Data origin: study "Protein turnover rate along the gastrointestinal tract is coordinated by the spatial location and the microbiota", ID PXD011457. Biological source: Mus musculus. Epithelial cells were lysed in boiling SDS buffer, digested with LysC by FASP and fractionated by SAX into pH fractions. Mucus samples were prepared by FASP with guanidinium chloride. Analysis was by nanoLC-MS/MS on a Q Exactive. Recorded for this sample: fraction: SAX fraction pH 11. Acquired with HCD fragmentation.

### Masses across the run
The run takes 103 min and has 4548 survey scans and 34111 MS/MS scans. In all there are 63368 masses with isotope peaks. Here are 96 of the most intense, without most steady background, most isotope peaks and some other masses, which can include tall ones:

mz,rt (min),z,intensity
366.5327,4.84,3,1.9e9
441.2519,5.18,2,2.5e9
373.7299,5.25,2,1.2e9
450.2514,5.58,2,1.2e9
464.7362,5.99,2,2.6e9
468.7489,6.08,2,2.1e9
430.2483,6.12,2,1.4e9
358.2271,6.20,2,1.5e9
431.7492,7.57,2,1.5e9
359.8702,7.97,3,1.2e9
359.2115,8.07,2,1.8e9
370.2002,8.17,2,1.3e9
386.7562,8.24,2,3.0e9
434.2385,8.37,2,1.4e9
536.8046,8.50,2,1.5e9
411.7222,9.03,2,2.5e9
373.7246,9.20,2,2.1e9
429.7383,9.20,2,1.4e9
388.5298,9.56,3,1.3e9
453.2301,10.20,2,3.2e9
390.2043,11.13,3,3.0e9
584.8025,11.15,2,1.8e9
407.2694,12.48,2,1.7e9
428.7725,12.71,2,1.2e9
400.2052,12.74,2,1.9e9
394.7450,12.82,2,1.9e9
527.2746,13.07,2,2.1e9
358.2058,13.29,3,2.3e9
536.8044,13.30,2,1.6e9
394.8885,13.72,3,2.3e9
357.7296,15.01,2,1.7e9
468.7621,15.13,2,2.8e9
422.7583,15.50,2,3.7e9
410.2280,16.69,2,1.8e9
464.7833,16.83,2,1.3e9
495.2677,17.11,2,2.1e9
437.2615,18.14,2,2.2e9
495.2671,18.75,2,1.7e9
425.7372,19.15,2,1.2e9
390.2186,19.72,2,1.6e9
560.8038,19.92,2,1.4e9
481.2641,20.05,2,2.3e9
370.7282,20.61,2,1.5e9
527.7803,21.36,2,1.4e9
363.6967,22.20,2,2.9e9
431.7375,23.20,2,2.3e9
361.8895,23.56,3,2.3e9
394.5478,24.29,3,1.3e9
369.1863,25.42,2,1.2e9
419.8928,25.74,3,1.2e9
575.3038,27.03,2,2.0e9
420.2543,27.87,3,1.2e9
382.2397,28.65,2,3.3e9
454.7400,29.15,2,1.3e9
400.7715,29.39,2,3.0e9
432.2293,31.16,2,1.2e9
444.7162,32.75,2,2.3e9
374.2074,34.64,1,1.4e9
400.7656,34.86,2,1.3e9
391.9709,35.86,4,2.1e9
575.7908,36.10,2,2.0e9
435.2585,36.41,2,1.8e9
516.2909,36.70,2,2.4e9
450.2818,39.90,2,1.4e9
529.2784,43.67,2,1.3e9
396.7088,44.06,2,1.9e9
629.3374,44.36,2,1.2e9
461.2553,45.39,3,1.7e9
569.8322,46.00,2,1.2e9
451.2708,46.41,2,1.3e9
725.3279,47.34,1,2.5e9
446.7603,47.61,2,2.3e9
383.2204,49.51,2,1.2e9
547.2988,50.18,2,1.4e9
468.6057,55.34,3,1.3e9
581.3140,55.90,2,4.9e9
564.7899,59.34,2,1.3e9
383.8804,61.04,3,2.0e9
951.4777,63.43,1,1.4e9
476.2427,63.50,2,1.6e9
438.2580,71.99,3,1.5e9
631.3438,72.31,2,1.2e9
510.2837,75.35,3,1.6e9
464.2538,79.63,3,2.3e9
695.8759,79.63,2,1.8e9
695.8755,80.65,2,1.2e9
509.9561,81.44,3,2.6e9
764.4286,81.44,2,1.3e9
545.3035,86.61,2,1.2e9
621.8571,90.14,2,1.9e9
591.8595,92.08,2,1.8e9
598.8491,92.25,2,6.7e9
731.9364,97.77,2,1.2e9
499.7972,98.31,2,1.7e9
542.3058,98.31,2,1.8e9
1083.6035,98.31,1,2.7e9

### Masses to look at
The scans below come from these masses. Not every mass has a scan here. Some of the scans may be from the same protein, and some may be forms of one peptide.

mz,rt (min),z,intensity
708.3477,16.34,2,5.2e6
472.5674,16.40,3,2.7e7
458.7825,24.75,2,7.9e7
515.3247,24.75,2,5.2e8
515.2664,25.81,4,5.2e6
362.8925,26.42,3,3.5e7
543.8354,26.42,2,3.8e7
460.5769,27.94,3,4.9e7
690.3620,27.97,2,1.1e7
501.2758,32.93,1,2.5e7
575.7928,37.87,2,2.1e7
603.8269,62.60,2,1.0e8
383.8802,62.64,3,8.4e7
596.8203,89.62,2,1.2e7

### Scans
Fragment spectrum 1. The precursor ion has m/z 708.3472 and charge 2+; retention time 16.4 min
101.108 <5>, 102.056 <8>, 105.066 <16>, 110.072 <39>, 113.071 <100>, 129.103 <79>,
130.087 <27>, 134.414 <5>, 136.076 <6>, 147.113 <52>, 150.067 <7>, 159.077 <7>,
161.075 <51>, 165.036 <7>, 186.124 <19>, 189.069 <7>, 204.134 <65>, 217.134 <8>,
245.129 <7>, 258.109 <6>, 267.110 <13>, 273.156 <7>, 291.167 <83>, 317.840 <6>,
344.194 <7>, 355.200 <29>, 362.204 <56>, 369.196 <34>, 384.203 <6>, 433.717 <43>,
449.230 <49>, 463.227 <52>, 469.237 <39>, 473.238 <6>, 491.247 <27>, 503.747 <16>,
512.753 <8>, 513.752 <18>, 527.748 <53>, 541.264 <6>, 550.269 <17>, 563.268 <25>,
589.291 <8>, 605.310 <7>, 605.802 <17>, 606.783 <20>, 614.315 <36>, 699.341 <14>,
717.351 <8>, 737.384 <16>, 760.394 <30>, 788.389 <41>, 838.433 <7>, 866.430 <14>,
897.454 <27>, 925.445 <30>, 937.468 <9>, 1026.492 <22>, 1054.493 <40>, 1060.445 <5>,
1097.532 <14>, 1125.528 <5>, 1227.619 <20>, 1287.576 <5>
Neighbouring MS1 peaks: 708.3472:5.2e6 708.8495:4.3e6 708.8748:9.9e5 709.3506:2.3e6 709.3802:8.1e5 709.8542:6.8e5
Peptide call: GMPFRQAHEASGK (prob. 0.99)
Source protein: Argininosuccinate lyase (Asl, Q91YI0)
Peak labels: {"101.11": "K immonium", "102.06": "E immonium", "110.07": "H immonium", "129.10": "y1-H2O", "130.09": "y1-NH3", "147.11": "y1", "159.08": "int. AS", "161.08": "a2", "186.12": "y2-H2O", "189.07": "b2", "204.13": "y2", "217.13": "int. PF-CO", "245.13": "int. PF", "267.11": "int. HE", "273.16": "y3-H2O", "291.17": "y3", "344.19": "y4-H2O", "362.20": "y4", "463.23": "b8^2", "473.24": "y5-H2O", "491.25": "y5", "527.75": "b9^2", "563.27": "b10^2", "589.29": "b5", "605.31": "y11-H2O^2", "605.80": "y11-NH3^2", "606.78": "b11^2", "614.32": "y11^2", "699.34": "y7", "717.35": "b6", "737.38": "int. PFRQAH", "760.39": "a7", "788.39": "b7", "897.45": "a8", "925.45": "b8", "1026.49": "a9", "1054.49": "b9", "1097.53": "a10", "1125.53": "b10", "1227.62": "y11"}

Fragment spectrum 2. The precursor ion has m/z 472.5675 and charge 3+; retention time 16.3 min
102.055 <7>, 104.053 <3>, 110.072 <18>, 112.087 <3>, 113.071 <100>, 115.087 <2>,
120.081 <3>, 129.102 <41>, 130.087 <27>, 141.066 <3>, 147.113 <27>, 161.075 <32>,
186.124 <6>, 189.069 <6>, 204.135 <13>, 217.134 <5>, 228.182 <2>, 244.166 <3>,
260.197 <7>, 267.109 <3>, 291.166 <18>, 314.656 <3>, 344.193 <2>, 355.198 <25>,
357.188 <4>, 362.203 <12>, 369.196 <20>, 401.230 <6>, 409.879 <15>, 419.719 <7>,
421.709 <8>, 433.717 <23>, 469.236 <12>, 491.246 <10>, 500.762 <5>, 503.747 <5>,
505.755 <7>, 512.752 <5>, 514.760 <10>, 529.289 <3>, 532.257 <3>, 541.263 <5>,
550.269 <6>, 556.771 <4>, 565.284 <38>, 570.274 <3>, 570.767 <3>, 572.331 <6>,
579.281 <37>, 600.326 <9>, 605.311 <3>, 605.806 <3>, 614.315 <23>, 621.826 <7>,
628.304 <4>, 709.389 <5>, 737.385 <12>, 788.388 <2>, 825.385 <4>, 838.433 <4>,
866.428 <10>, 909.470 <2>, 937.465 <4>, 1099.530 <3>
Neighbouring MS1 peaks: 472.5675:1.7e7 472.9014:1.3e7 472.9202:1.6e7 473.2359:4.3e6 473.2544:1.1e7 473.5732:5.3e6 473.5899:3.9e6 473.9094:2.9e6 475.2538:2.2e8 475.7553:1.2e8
The same neutral mass as scan 1, in a different charge state and at about the same time. The peaks in common include scan 1's b2, b7, y1, y2, y3, y4, y5 and y11^2.
Peptide call: GMPFRQAHEASGK (prob. 0.99)
Source protein: Argininosuccinate lyase (Asl, Q91YI0)
Peak labels: {"102.06": "E immonium", "104.05": "M immonium", "110.07": "H immonium", "112.09": "R-NH3 immonium", "120.08": "F immonium", "129.10": "y1-H2O", "130.09": "y1-NH3", "147.11": "y1", "161.08": "a2", "186.12": "y2-H2O", "189.07": "b2", "204.14": "y2", "291.17": "y3", "314.66": "y6^2", "344.19": "y4-H2O", "362.20": "y4", "401.23": "int. PFR", "409.88": "y11^3", "491.25": "y5", "529.29": "int. PFRQ", "600.33": "int. PFRQA", "605.31": "y11-H2O^2", "605.81": "y11-NH3^2", "614.32": "y11^2", "628.30": "y6", "737.39": "int. PFRQAH", "788.39": "b7"}

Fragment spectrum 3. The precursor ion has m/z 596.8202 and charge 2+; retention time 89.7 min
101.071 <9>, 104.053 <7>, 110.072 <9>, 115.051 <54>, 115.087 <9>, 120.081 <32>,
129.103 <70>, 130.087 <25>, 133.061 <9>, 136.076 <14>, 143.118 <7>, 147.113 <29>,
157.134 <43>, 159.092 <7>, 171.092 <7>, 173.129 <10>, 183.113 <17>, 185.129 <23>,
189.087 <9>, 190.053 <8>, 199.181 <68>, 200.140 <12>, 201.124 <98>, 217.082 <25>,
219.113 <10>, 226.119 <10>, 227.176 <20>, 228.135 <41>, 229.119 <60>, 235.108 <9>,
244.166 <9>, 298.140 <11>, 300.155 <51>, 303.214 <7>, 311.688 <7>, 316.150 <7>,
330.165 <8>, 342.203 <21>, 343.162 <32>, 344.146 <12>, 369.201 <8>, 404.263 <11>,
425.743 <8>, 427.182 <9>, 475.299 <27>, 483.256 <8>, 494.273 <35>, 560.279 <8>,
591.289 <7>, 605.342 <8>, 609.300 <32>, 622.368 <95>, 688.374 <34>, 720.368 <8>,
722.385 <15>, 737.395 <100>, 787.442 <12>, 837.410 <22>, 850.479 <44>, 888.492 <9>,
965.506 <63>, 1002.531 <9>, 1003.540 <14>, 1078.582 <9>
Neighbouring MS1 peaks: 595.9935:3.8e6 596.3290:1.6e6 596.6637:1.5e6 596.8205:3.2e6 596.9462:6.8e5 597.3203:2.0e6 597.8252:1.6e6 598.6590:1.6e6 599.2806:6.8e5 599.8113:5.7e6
Peptide call: [Carbamyl]-ALDIDFATRK (prob. 0.85)
Source protein: Retinol-binding protein 2 (Rbp2, Q08652)
Peak labels: {"115.05": "b1", "120.08": "F immonium", "129.10": "y1-H2O", "130.09": "y1-NH3", "147.11": "y1", "200.14": "a2", "201.12": "int. LD-CO", "219.11": "int. FA", "228.14": "b2", "229.12": "int. LD", "303.21": "y2", "311.69": "y5^2", "342.20": "int. LDI", "343.16": "b3", "344.15": "int. DID", "369.20": "y6^2", "404.26": "y3", "425.74": "y7^2", "475.30": "y4", "483.26": "y8^2", "605.34": "y5-NH3", "622.37": "y5", "720.37": "y6-NH3", "737.40": "y6", "850.48": "y7", "965.51": "y8", "1078.58": "y9"}

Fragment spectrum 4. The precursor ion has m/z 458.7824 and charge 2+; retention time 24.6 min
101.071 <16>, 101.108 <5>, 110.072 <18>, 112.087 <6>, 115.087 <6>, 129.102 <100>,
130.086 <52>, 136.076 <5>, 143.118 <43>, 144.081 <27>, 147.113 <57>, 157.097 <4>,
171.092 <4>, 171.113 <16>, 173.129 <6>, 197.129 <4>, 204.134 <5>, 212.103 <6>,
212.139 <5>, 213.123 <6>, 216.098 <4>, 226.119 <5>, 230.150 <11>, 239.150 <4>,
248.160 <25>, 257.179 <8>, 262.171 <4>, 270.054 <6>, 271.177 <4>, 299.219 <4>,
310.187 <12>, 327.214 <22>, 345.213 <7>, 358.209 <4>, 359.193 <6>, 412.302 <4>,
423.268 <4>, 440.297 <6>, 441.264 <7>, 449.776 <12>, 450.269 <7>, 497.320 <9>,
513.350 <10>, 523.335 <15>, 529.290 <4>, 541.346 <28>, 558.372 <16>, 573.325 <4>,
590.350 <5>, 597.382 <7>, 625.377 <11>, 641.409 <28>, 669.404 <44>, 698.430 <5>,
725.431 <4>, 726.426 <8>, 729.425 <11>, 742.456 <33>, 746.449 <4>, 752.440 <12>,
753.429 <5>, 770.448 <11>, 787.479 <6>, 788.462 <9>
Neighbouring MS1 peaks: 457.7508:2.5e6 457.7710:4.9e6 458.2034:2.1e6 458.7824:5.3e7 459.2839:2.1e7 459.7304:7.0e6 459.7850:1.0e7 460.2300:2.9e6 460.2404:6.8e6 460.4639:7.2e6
Peptide call: AVRLTQTK (prob. 0.99)
Source protein: Retinol-binding protein 2 (Rbp2, Q08652)
Peak labels: {"101.07": "Q immonium", "101.11": "K immonium", "112.09": "R-NH3 immonium", "129.10": "y1-H2O", "130.09": "y1-NH3", "143.12": "a2", "147.11": "y1", "171.11": "b2", "212.14": "b4-NH3^2", "230.15": "y2-H2O", "248.16": "y2", "262.17": "b5-H2O^2", "271.18": "b5^2", "299.22": "a3", "310.19": "b3-NH3", "327.21": "b3", "358.21": "y3-H2O", "359.19": "y3-NH3", "412.30": "a4", "423.27": "y7^2", "440.30": "b4", "449.78": "precursor-H2O^2", "450.27": "precursor-NH3^2", "513.35": "a5", "523.34": "b5-H2O", "541.35": "b5", "573.33": "y5-NH3", "590.35": "y5", "641.41": "a6", "669.40": "b6", "729.43": "y6-NH3", "742.46": "a7", "746.45": "y6", "752.44": "b7-H2O", "753.43": "b7-NH3", "770.45": "b7"}

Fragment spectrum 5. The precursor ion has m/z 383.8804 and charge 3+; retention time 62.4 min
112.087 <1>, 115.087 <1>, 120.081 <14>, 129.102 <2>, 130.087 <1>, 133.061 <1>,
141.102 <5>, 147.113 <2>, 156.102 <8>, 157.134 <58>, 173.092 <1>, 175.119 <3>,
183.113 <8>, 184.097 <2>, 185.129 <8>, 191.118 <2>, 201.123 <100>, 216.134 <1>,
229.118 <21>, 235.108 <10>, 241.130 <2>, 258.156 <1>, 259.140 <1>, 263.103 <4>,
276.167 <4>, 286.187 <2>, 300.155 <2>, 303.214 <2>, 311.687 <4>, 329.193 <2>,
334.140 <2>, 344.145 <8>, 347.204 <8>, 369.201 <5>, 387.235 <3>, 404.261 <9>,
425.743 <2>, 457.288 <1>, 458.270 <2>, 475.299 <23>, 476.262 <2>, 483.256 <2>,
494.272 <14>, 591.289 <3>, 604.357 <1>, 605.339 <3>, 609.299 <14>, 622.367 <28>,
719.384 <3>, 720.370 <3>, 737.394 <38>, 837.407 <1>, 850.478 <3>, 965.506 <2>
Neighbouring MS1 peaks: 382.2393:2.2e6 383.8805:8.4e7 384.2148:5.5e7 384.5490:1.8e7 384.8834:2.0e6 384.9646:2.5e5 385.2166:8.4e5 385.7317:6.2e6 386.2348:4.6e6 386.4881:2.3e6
Against scan 3, the neutral mass is about 43.01 Da lighter. Shared peaks include scan 3's y5, y5^2, y6, y6^2, y7, y7^2, y8 and y8^2. Moved by the same mass: scan 3's b2 to 185.13, b3 to 300.16.
Peptide call: ALDIDFATRK (prob. 0.99)
Source protein: Retinol-binding protein 2 (Rbp2, Q08652)
Peak labels: {"112.09": "R-NH3 immonium", "120.08": "F immonium", "129.10": "y1-H2O", "130.09": "y1-NH3", "147.11": "y1", "157.13": "a2", "173.09": "int. AT", "185.13": "b2", "201.12": "int. LD-CO", "229.12": "int. LD", "235.11": "int. DF-CO", "258.16": "int. TR", "263.10": "int. DF", "286.19": "y2-NH3", "300.16": "b3", "303.21": "y2", "311.69": "y5^2", "329.19": "int. ATR", "334.14": "int. DFA", "344.15": "int. DID", "369.20": "y6^2", "387.24": "y3-NH3", "404.26": "y3", "425.74": "y7^2", "457.29": "y4-H2O", "458.27": "y4-NH3", "475.30": "y4", "476.26": "int. FATR", "483.26": "y8^2", "604.36": "y5-H2O", "605.34": "y5-NH3", "622.37": "y5", "719.38": "y6-H2O", "720.37": "y6-NH3", "737.39": "y6", "850.48": "y7", "965.51": "y8"}

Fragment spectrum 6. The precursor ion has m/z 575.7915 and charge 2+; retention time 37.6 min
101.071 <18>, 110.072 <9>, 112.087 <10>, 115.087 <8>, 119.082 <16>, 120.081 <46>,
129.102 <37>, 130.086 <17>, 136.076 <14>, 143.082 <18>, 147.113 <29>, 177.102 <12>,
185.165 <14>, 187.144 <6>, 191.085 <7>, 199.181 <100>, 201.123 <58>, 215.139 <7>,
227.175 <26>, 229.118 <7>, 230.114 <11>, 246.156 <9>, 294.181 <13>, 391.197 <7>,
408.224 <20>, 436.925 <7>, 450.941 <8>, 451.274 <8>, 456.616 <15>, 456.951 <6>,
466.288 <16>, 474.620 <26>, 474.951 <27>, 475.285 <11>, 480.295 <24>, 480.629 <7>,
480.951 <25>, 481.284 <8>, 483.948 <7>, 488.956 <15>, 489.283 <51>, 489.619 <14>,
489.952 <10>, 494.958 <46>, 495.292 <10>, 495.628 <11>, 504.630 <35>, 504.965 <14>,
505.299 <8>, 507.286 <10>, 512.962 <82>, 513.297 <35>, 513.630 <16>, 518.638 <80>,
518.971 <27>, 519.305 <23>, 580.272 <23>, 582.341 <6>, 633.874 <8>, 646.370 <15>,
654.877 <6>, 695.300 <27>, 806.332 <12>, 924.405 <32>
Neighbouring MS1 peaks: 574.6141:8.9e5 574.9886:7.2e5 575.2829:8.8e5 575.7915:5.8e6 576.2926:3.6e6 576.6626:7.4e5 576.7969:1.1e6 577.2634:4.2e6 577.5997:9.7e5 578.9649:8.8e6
Peptide call: IITQDGDNFK (prob. 0.99)
Source protein: Retinol-binding protein 2 (Rbp2, Q08652)
Peak labels: {"101.07": "Q immonium", "120.08": "F immonium", "129.10": "y1-H2O", "130.09": "y1-NH3", "147.11": "y1", "199.18": "a2", "227.18": "b2", "294.18": "y2", "391.20": "y3-NH3", "408.22": "y3", "580.27": "y5", "695.30": "y6", "806.33": "y7-NH3", "924.41": "y8"}

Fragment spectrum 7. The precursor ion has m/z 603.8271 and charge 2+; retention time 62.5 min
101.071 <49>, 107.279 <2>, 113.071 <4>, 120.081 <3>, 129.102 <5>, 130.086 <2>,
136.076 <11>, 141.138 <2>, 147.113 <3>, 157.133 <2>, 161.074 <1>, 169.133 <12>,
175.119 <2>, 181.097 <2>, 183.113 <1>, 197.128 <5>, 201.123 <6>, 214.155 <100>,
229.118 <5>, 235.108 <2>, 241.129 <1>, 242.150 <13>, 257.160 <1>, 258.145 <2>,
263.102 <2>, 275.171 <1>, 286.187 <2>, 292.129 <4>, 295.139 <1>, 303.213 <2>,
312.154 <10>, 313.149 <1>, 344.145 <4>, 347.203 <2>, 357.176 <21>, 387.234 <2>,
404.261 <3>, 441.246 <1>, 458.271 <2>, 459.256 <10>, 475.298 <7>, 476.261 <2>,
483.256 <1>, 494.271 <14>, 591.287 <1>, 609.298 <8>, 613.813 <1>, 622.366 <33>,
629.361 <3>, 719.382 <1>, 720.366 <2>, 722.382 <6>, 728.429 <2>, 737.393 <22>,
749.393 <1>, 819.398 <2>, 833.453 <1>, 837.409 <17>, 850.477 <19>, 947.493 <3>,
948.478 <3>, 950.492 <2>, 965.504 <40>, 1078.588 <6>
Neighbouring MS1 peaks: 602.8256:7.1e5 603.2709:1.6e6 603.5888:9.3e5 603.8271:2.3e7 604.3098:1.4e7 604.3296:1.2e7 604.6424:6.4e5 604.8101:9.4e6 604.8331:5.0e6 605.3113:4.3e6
Compared with scan 5, this peptide measures about 57.02 Da heavier. The peaks in common include scan 5's y2, y3, y4, y5, y6, y7, y8 and y8^2. Moved by the same mass: scan 5's b2 to 242.15, b3 to 357.18.
Peptide call: [Carbamidomethyl]-ALDIDFATRK (prob. 0.80)
Source protein: Retinol-binding protein 2 (Rbp2, Q08652), if the peptide is right
Peak labels: {"101.07": "a1", "120.08": "F immonium", "129.10": "y1-H2O", "130.09": "y1-NH3", "147.11": "y1", "201.12": "int. LD-CO", "214.16": "a2", "229.12": "int. LD", "235.11": "int. DF-CO", "242.15": "b2", "263.10": "int. DF", "286.19": "y2-NH3", "303.21": "y2", "344.15": "int. DID", "357.18": "b3", "387.23": "y3-NH3", "404.26": "y3", "458.27": "y4-NH3", "475.30": "y4", "476.26": "int. FATR", "483.26": "y8^2", "622.37": "y5", "719.38": "y6-H2O", "720.37": "y6-NH3", "737.39": "y6", "833.45": "y7-NH3", "850.48": "y7", "947.49": "y8-H2O", "948.48": "y8-NH3", "965.50": "y8", "1078.59": "y9"}

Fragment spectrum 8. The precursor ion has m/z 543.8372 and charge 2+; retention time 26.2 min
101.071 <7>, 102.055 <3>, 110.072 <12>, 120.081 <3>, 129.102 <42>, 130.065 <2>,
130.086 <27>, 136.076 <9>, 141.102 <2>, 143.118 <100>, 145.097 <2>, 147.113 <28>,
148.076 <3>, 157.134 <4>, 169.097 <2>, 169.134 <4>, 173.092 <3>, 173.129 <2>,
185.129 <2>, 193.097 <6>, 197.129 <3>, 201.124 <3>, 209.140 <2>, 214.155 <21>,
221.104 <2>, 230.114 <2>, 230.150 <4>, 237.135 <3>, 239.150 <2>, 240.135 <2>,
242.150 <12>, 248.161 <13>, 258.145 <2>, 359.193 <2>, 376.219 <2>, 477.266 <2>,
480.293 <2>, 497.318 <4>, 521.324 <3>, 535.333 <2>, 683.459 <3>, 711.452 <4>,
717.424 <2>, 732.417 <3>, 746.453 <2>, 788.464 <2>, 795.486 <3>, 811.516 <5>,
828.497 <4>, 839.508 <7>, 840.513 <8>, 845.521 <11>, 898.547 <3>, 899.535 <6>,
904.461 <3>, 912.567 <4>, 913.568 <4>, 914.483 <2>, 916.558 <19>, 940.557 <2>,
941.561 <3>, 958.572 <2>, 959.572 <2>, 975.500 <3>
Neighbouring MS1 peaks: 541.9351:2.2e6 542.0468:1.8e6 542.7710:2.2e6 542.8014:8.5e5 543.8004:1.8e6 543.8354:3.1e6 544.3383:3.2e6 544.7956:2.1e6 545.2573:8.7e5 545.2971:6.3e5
Against scan 4, the neutral mass is about 170.11 Da heavier. Shared peaks include that scan's y1, y2 and y6. Moved by the same mass: scan 4's b3 to 497.32 (b4 here), b5 to 711.45 (b6 here), b6 to 839.51 (b7 here), b7 to 940.56 (b8 here).
Peptide call: [Carbamidomethyl]-IAVRLTQTK (prob. 0.90)
Source protein: Retinol-binding protein 2 (Rbp2, Q08652)
Peak labels: {"101.07": "Q immonium", "129.10": "y1-H2O", "130.09": "y1-NH3", "143.12": "a1", "147.11": "y1", "214.16": "a2", "230.11": "int. TQ", "230.15": "y2-H2O", "242.15": "b2", "248.16": "y2", "359.19": "y3-NH3", "376.22": "y3", "477.27": "y4", "480.29": "b4-NH3", "497.32": "b4", "683.46": "a6", "711.45": "b6", "746.45": "y6", "811.52": "a7", "828.50": "y7-NH3", "839.51": "b7", "845.52": "y7", "898.55": "y8-H2O", "899.54": "y8-NH3", "912.57": "a8", "913.57": "a8 isotope", "916.56": "y8", "940.56": "b8"}

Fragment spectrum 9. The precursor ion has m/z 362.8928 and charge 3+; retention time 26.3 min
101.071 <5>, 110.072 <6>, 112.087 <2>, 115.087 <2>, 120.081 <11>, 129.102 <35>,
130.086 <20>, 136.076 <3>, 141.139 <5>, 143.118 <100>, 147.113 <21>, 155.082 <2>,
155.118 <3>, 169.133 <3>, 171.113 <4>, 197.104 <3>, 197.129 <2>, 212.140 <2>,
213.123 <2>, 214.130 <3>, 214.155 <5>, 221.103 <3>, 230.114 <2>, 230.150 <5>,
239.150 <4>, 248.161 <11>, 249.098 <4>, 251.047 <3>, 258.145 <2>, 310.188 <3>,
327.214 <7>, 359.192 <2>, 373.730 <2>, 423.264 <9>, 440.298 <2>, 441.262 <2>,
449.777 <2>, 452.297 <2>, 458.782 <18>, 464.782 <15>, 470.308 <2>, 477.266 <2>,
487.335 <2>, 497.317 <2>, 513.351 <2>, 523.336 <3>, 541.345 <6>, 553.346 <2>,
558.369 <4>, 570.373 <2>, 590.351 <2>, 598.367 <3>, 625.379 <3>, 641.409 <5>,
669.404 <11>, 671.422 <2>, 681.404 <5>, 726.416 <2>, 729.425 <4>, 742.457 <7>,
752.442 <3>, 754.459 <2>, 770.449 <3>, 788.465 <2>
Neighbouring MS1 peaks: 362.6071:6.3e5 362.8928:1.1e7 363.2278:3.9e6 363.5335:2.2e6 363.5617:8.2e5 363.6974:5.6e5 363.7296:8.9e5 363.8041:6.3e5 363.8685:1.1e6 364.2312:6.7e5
The same neutral mass as scan 8, at another charge and at about the same time. The peaks in common include scan 8's b4, y1, y2 and y4.
Peptide call: [Carbamidomethyl]-IAVRLTQTK (prob. 0.90)
Source protein: Retinol-binding protein 2 (Rbp2, Q08652)
Peak labels: {"101.07": "Q immonium", "112.09": "R-NH3 immonium", "129.10": "y1-H2O", "130.09": "y1-NH3", "143.12": "a1", "147.11": "y1", "171.11": "b1", "214.16": "a2", "230.11": "int. TQ", "230.15": "y2-H2O", "248.16": "y2", "327.21": "int. AVR", "359.19": "y3-NH3", "373.73": "y6^2", "423.26": "y7^2", "440.30": "int. AVRL", "449.78": "y8-H2O^2", "458.78": "y8^2", "470.31": "int. VRLT", "477.27": "y4", "497.32": "b4", "590.35": "y5", "729.43": "y6-NH3"}

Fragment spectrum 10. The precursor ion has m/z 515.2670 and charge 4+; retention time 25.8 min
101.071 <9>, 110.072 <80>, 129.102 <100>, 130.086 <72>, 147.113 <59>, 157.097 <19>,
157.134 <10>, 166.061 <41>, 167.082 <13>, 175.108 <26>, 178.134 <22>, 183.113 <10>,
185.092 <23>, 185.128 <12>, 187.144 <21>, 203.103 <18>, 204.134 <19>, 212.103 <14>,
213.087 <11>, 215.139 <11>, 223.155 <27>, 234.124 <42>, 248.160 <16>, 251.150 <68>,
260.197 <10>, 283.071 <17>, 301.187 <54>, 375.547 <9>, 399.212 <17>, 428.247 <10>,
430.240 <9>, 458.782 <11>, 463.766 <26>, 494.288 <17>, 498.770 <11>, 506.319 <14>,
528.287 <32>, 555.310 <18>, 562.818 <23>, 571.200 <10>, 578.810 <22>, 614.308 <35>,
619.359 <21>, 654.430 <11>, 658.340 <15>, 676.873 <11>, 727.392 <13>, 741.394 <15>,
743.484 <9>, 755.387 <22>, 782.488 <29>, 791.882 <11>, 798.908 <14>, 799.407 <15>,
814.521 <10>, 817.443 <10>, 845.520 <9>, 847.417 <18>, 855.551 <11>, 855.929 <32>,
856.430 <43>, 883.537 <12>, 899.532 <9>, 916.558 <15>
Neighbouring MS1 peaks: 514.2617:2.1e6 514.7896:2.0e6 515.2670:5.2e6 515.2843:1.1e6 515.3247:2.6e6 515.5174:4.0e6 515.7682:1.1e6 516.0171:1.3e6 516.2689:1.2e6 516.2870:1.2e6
Peptide call: LHPNDEDIHTANERRLK (prob. 0.99)
Source protein: Argininosuccinate lyase (Asl, Q91YI0)
Peak labels: {"110.07": "H immonium", "129.10": "y1-H2O", "130.09": "y1-NH3", "147.11": "y1", "223.16": "a2", "251.15": "b2", "260.20": "y2", "375.55": "y9^3", "494.29": "y8^2", "562.82": "y9^2", "571.20": "int. PNDED", "619.36": "y10^2", "676.87": "y11^2", "741.39": "y12^2", "798.91": "y13^2", "799.41": "y13^2 isotope", "847.42": "y14-NH3^2", "855.93": "y14^2", "856.43": "y14^2 isotope"}

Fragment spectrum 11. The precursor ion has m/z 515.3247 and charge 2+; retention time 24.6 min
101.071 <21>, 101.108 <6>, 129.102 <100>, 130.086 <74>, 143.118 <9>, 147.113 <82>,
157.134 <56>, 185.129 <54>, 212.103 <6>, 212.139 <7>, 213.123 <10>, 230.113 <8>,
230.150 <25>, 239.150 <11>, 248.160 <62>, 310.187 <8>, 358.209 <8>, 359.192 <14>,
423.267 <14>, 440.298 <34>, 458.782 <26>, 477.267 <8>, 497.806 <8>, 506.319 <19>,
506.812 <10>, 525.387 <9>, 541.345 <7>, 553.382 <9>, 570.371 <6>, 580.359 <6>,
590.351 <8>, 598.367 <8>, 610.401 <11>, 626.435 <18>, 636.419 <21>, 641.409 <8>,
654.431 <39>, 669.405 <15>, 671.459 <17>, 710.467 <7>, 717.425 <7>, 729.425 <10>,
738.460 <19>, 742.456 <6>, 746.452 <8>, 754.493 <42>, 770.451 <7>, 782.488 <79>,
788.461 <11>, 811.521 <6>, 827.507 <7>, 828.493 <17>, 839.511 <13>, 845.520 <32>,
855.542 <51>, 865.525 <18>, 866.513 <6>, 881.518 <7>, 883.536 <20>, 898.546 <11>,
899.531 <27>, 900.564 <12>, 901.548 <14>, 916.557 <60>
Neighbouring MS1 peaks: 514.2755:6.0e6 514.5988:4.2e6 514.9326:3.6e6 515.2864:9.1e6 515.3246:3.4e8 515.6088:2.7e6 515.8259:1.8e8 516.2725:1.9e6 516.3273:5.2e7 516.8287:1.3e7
Against scan 9, this peptide measures about 57.02 Da lighter. The peaks in common include that scan's y1, y2, y4, y5, y7^2 and y8^2. Moved by the same mass: scan 9's b4 to 440.30.
Peptide call: IAVRLTQTK (prob. 0.99)
Source protein: Retinol-binding protein 2 (Rbp2, Q08652)
Peak labels: {"101.07": "Q immonium", "101.11": "K immonium", "129.10": "y1-H2O", "130.09": "y1-NH3", "147.11": "y1", "157.13": "a2", "185.13": "b2", "212.10": "int. TQ-H2O", "212.14": "b4-NH3^2", "230.11": "int. TQ", "230.15": "y2-H2O", "248.16": "y2", "358.21": "y3-H2O", "359.19": "y3-NH3", "423.27": "y7^2", "440.30": "b4", "458.78": "y8^2", "477.27": "y4", "506.32": "precursor-H2O^2", "506.81": "precursor-NH3^2", "525.39": "a5", "553.38": "b5", "590.35": "y5", "626.44": "a6", "636.42": "b6-H2O", "654.43": "b6", "729.43": "y6-NH3", "746.45": "y6", "754.49": "a7", "782.49": "b7", "827.51": "y7-H2O", "828.49": "y7-NH3", "845.52": "y7", "855.54": "a8", "865.53": "b8-H2O", "866.51": "b8-NH3", "883.54": "b8", "898.55": "y8-H2O", "899.53": "y8-NH3", "916.56": "y8"}

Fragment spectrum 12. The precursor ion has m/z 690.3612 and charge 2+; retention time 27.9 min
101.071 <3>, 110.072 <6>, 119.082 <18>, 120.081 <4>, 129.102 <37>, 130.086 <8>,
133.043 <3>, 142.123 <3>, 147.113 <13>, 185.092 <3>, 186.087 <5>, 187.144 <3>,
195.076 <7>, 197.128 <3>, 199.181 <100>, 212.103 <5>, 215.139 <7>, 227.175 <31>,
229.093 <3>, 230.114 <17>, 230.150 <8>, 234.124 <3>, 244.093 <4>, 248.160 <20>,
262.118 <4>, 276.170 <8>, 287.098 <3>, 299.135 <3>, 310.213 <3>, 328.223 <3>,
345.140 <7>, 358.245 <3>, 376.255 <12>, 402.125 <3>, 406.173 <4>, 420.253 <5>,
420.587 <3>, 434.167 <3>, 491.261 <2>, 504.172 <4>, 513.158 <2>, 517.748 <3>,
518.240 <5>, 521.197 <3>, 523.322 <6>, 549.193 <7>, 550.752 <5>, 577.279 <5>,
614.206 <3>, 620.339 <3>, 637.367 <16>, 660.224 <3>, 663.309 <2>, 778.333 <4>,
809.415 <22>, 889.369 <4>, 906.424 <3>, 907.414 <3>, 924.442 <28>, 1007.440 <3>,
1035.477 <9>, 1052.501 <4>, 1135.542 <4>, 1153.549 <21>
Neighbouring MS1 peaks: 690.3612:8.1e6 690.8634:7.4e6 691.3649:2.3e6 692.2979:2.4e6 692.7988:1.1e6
Against scan 6, this peptide measures about 229.14 Da heavier. Shared peaks include that scan's b2 and y1. Shifted by that mass: that scan's y2 to 523.32 (y4 here), y3 to 637.37 (y5 here), y5 to 809.42 (y7 here), y6 to 924.44 (y8 here), y8 to 1153.55 (y10 here).
Peptide call: IITQDGDNFKTK (prob. 0.99)
Source protein: Retinol-binding protein 2 (Rbp2, Q08652)
Peak labels: {"101.07": "Q immonium", "120.08": "F immonium", "129.10": "y1-H2O", "130.09": "y1-NH3", "147.11": "y1", "187.14": "int. IT-CO", "197.13": "int. IT-H2O", "199.18": "a2", "212.10": "int. TQ-H2O", "215.14": "int. IT", "227.18": "b2", "230.11": "int. TQ", "230.15": "y2-H2O", "234.12": "int. NF-CO", "244.09": "int. QD", "248.16": "y2", "262.12": "int. NF", "276.17": "int. FK", "287.10": "int. GDN", "310.21": "b3-H2O", "328.22": "b3", "345.14": "int. TQD", "358.25": "y3-H2O", "376.26": "y3", "402.13": "int. DGDN", "434.17": "int. GDNF", "491.26": "int. NFKT", "517.75": "y9-H2O^2", "518.24": "y9-NH3^2", "523.32": "y4", "577.28": "y10^2", "620.34": "y5-NH3", "637.37": "y5", "809.42": "y7", "906.42": "y8-H2O", "907.41": "y8-NH3", "924.44": "y8", "1035.48": "y9-NH3", "1052.50": "y9", "1135.54": "y10-H2O", "1153.55": "y10"}

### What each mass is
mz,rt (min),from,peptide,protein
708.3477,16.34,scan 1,GMPFRQAHEASGK,Asl
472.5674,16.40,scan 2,GMPFRQAHEASGK,Asl
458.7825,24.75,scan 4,AVRLTQTK,Rbp2
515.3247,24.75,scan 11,IAVRLTQTK,Rbp2
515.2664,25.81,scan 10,LHPNDEDIHTANERRLK,Asl
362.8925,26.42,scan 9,[Carbamidomethyl]-IAVRLTQTK,Rbp2
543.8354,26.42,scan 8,[Carbamidomethyl]-IAVRLTQTK,Rbp2
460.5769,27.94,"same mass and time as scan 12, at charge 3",IITQDGDNFKTK,Rbp2
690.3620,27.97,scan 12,IITQDGDNFKTK,Rbp2
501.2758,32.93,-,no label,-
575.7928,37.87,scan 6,IITQDGDNFK,Rbp2
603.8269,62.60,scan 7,[Carbamidomethyl]-ALDIDFATRK (uncertain),"Rbp2, if the peptide is right"
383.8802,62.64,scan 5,ALDIDFATRK,Rbp2
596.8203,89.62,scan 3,[Carbamyl]-ALDIDFATRK,Rbp2

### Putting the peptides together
- Scans 1, 2 and 10: 2 peptides of Argininosuccinate lyase (Asl, Q91YI0). These scans cover residues 81-97 and 381-393 of its 464 residues.
- Scans 3, 4, 5, 6, 8, 9, 11 and 12: 5 peptides of Retinol-binding protein 2 (Rbp2, Q08652). These scans cover residues 23-53 of its 134 residues. Scan 7 may belong here too.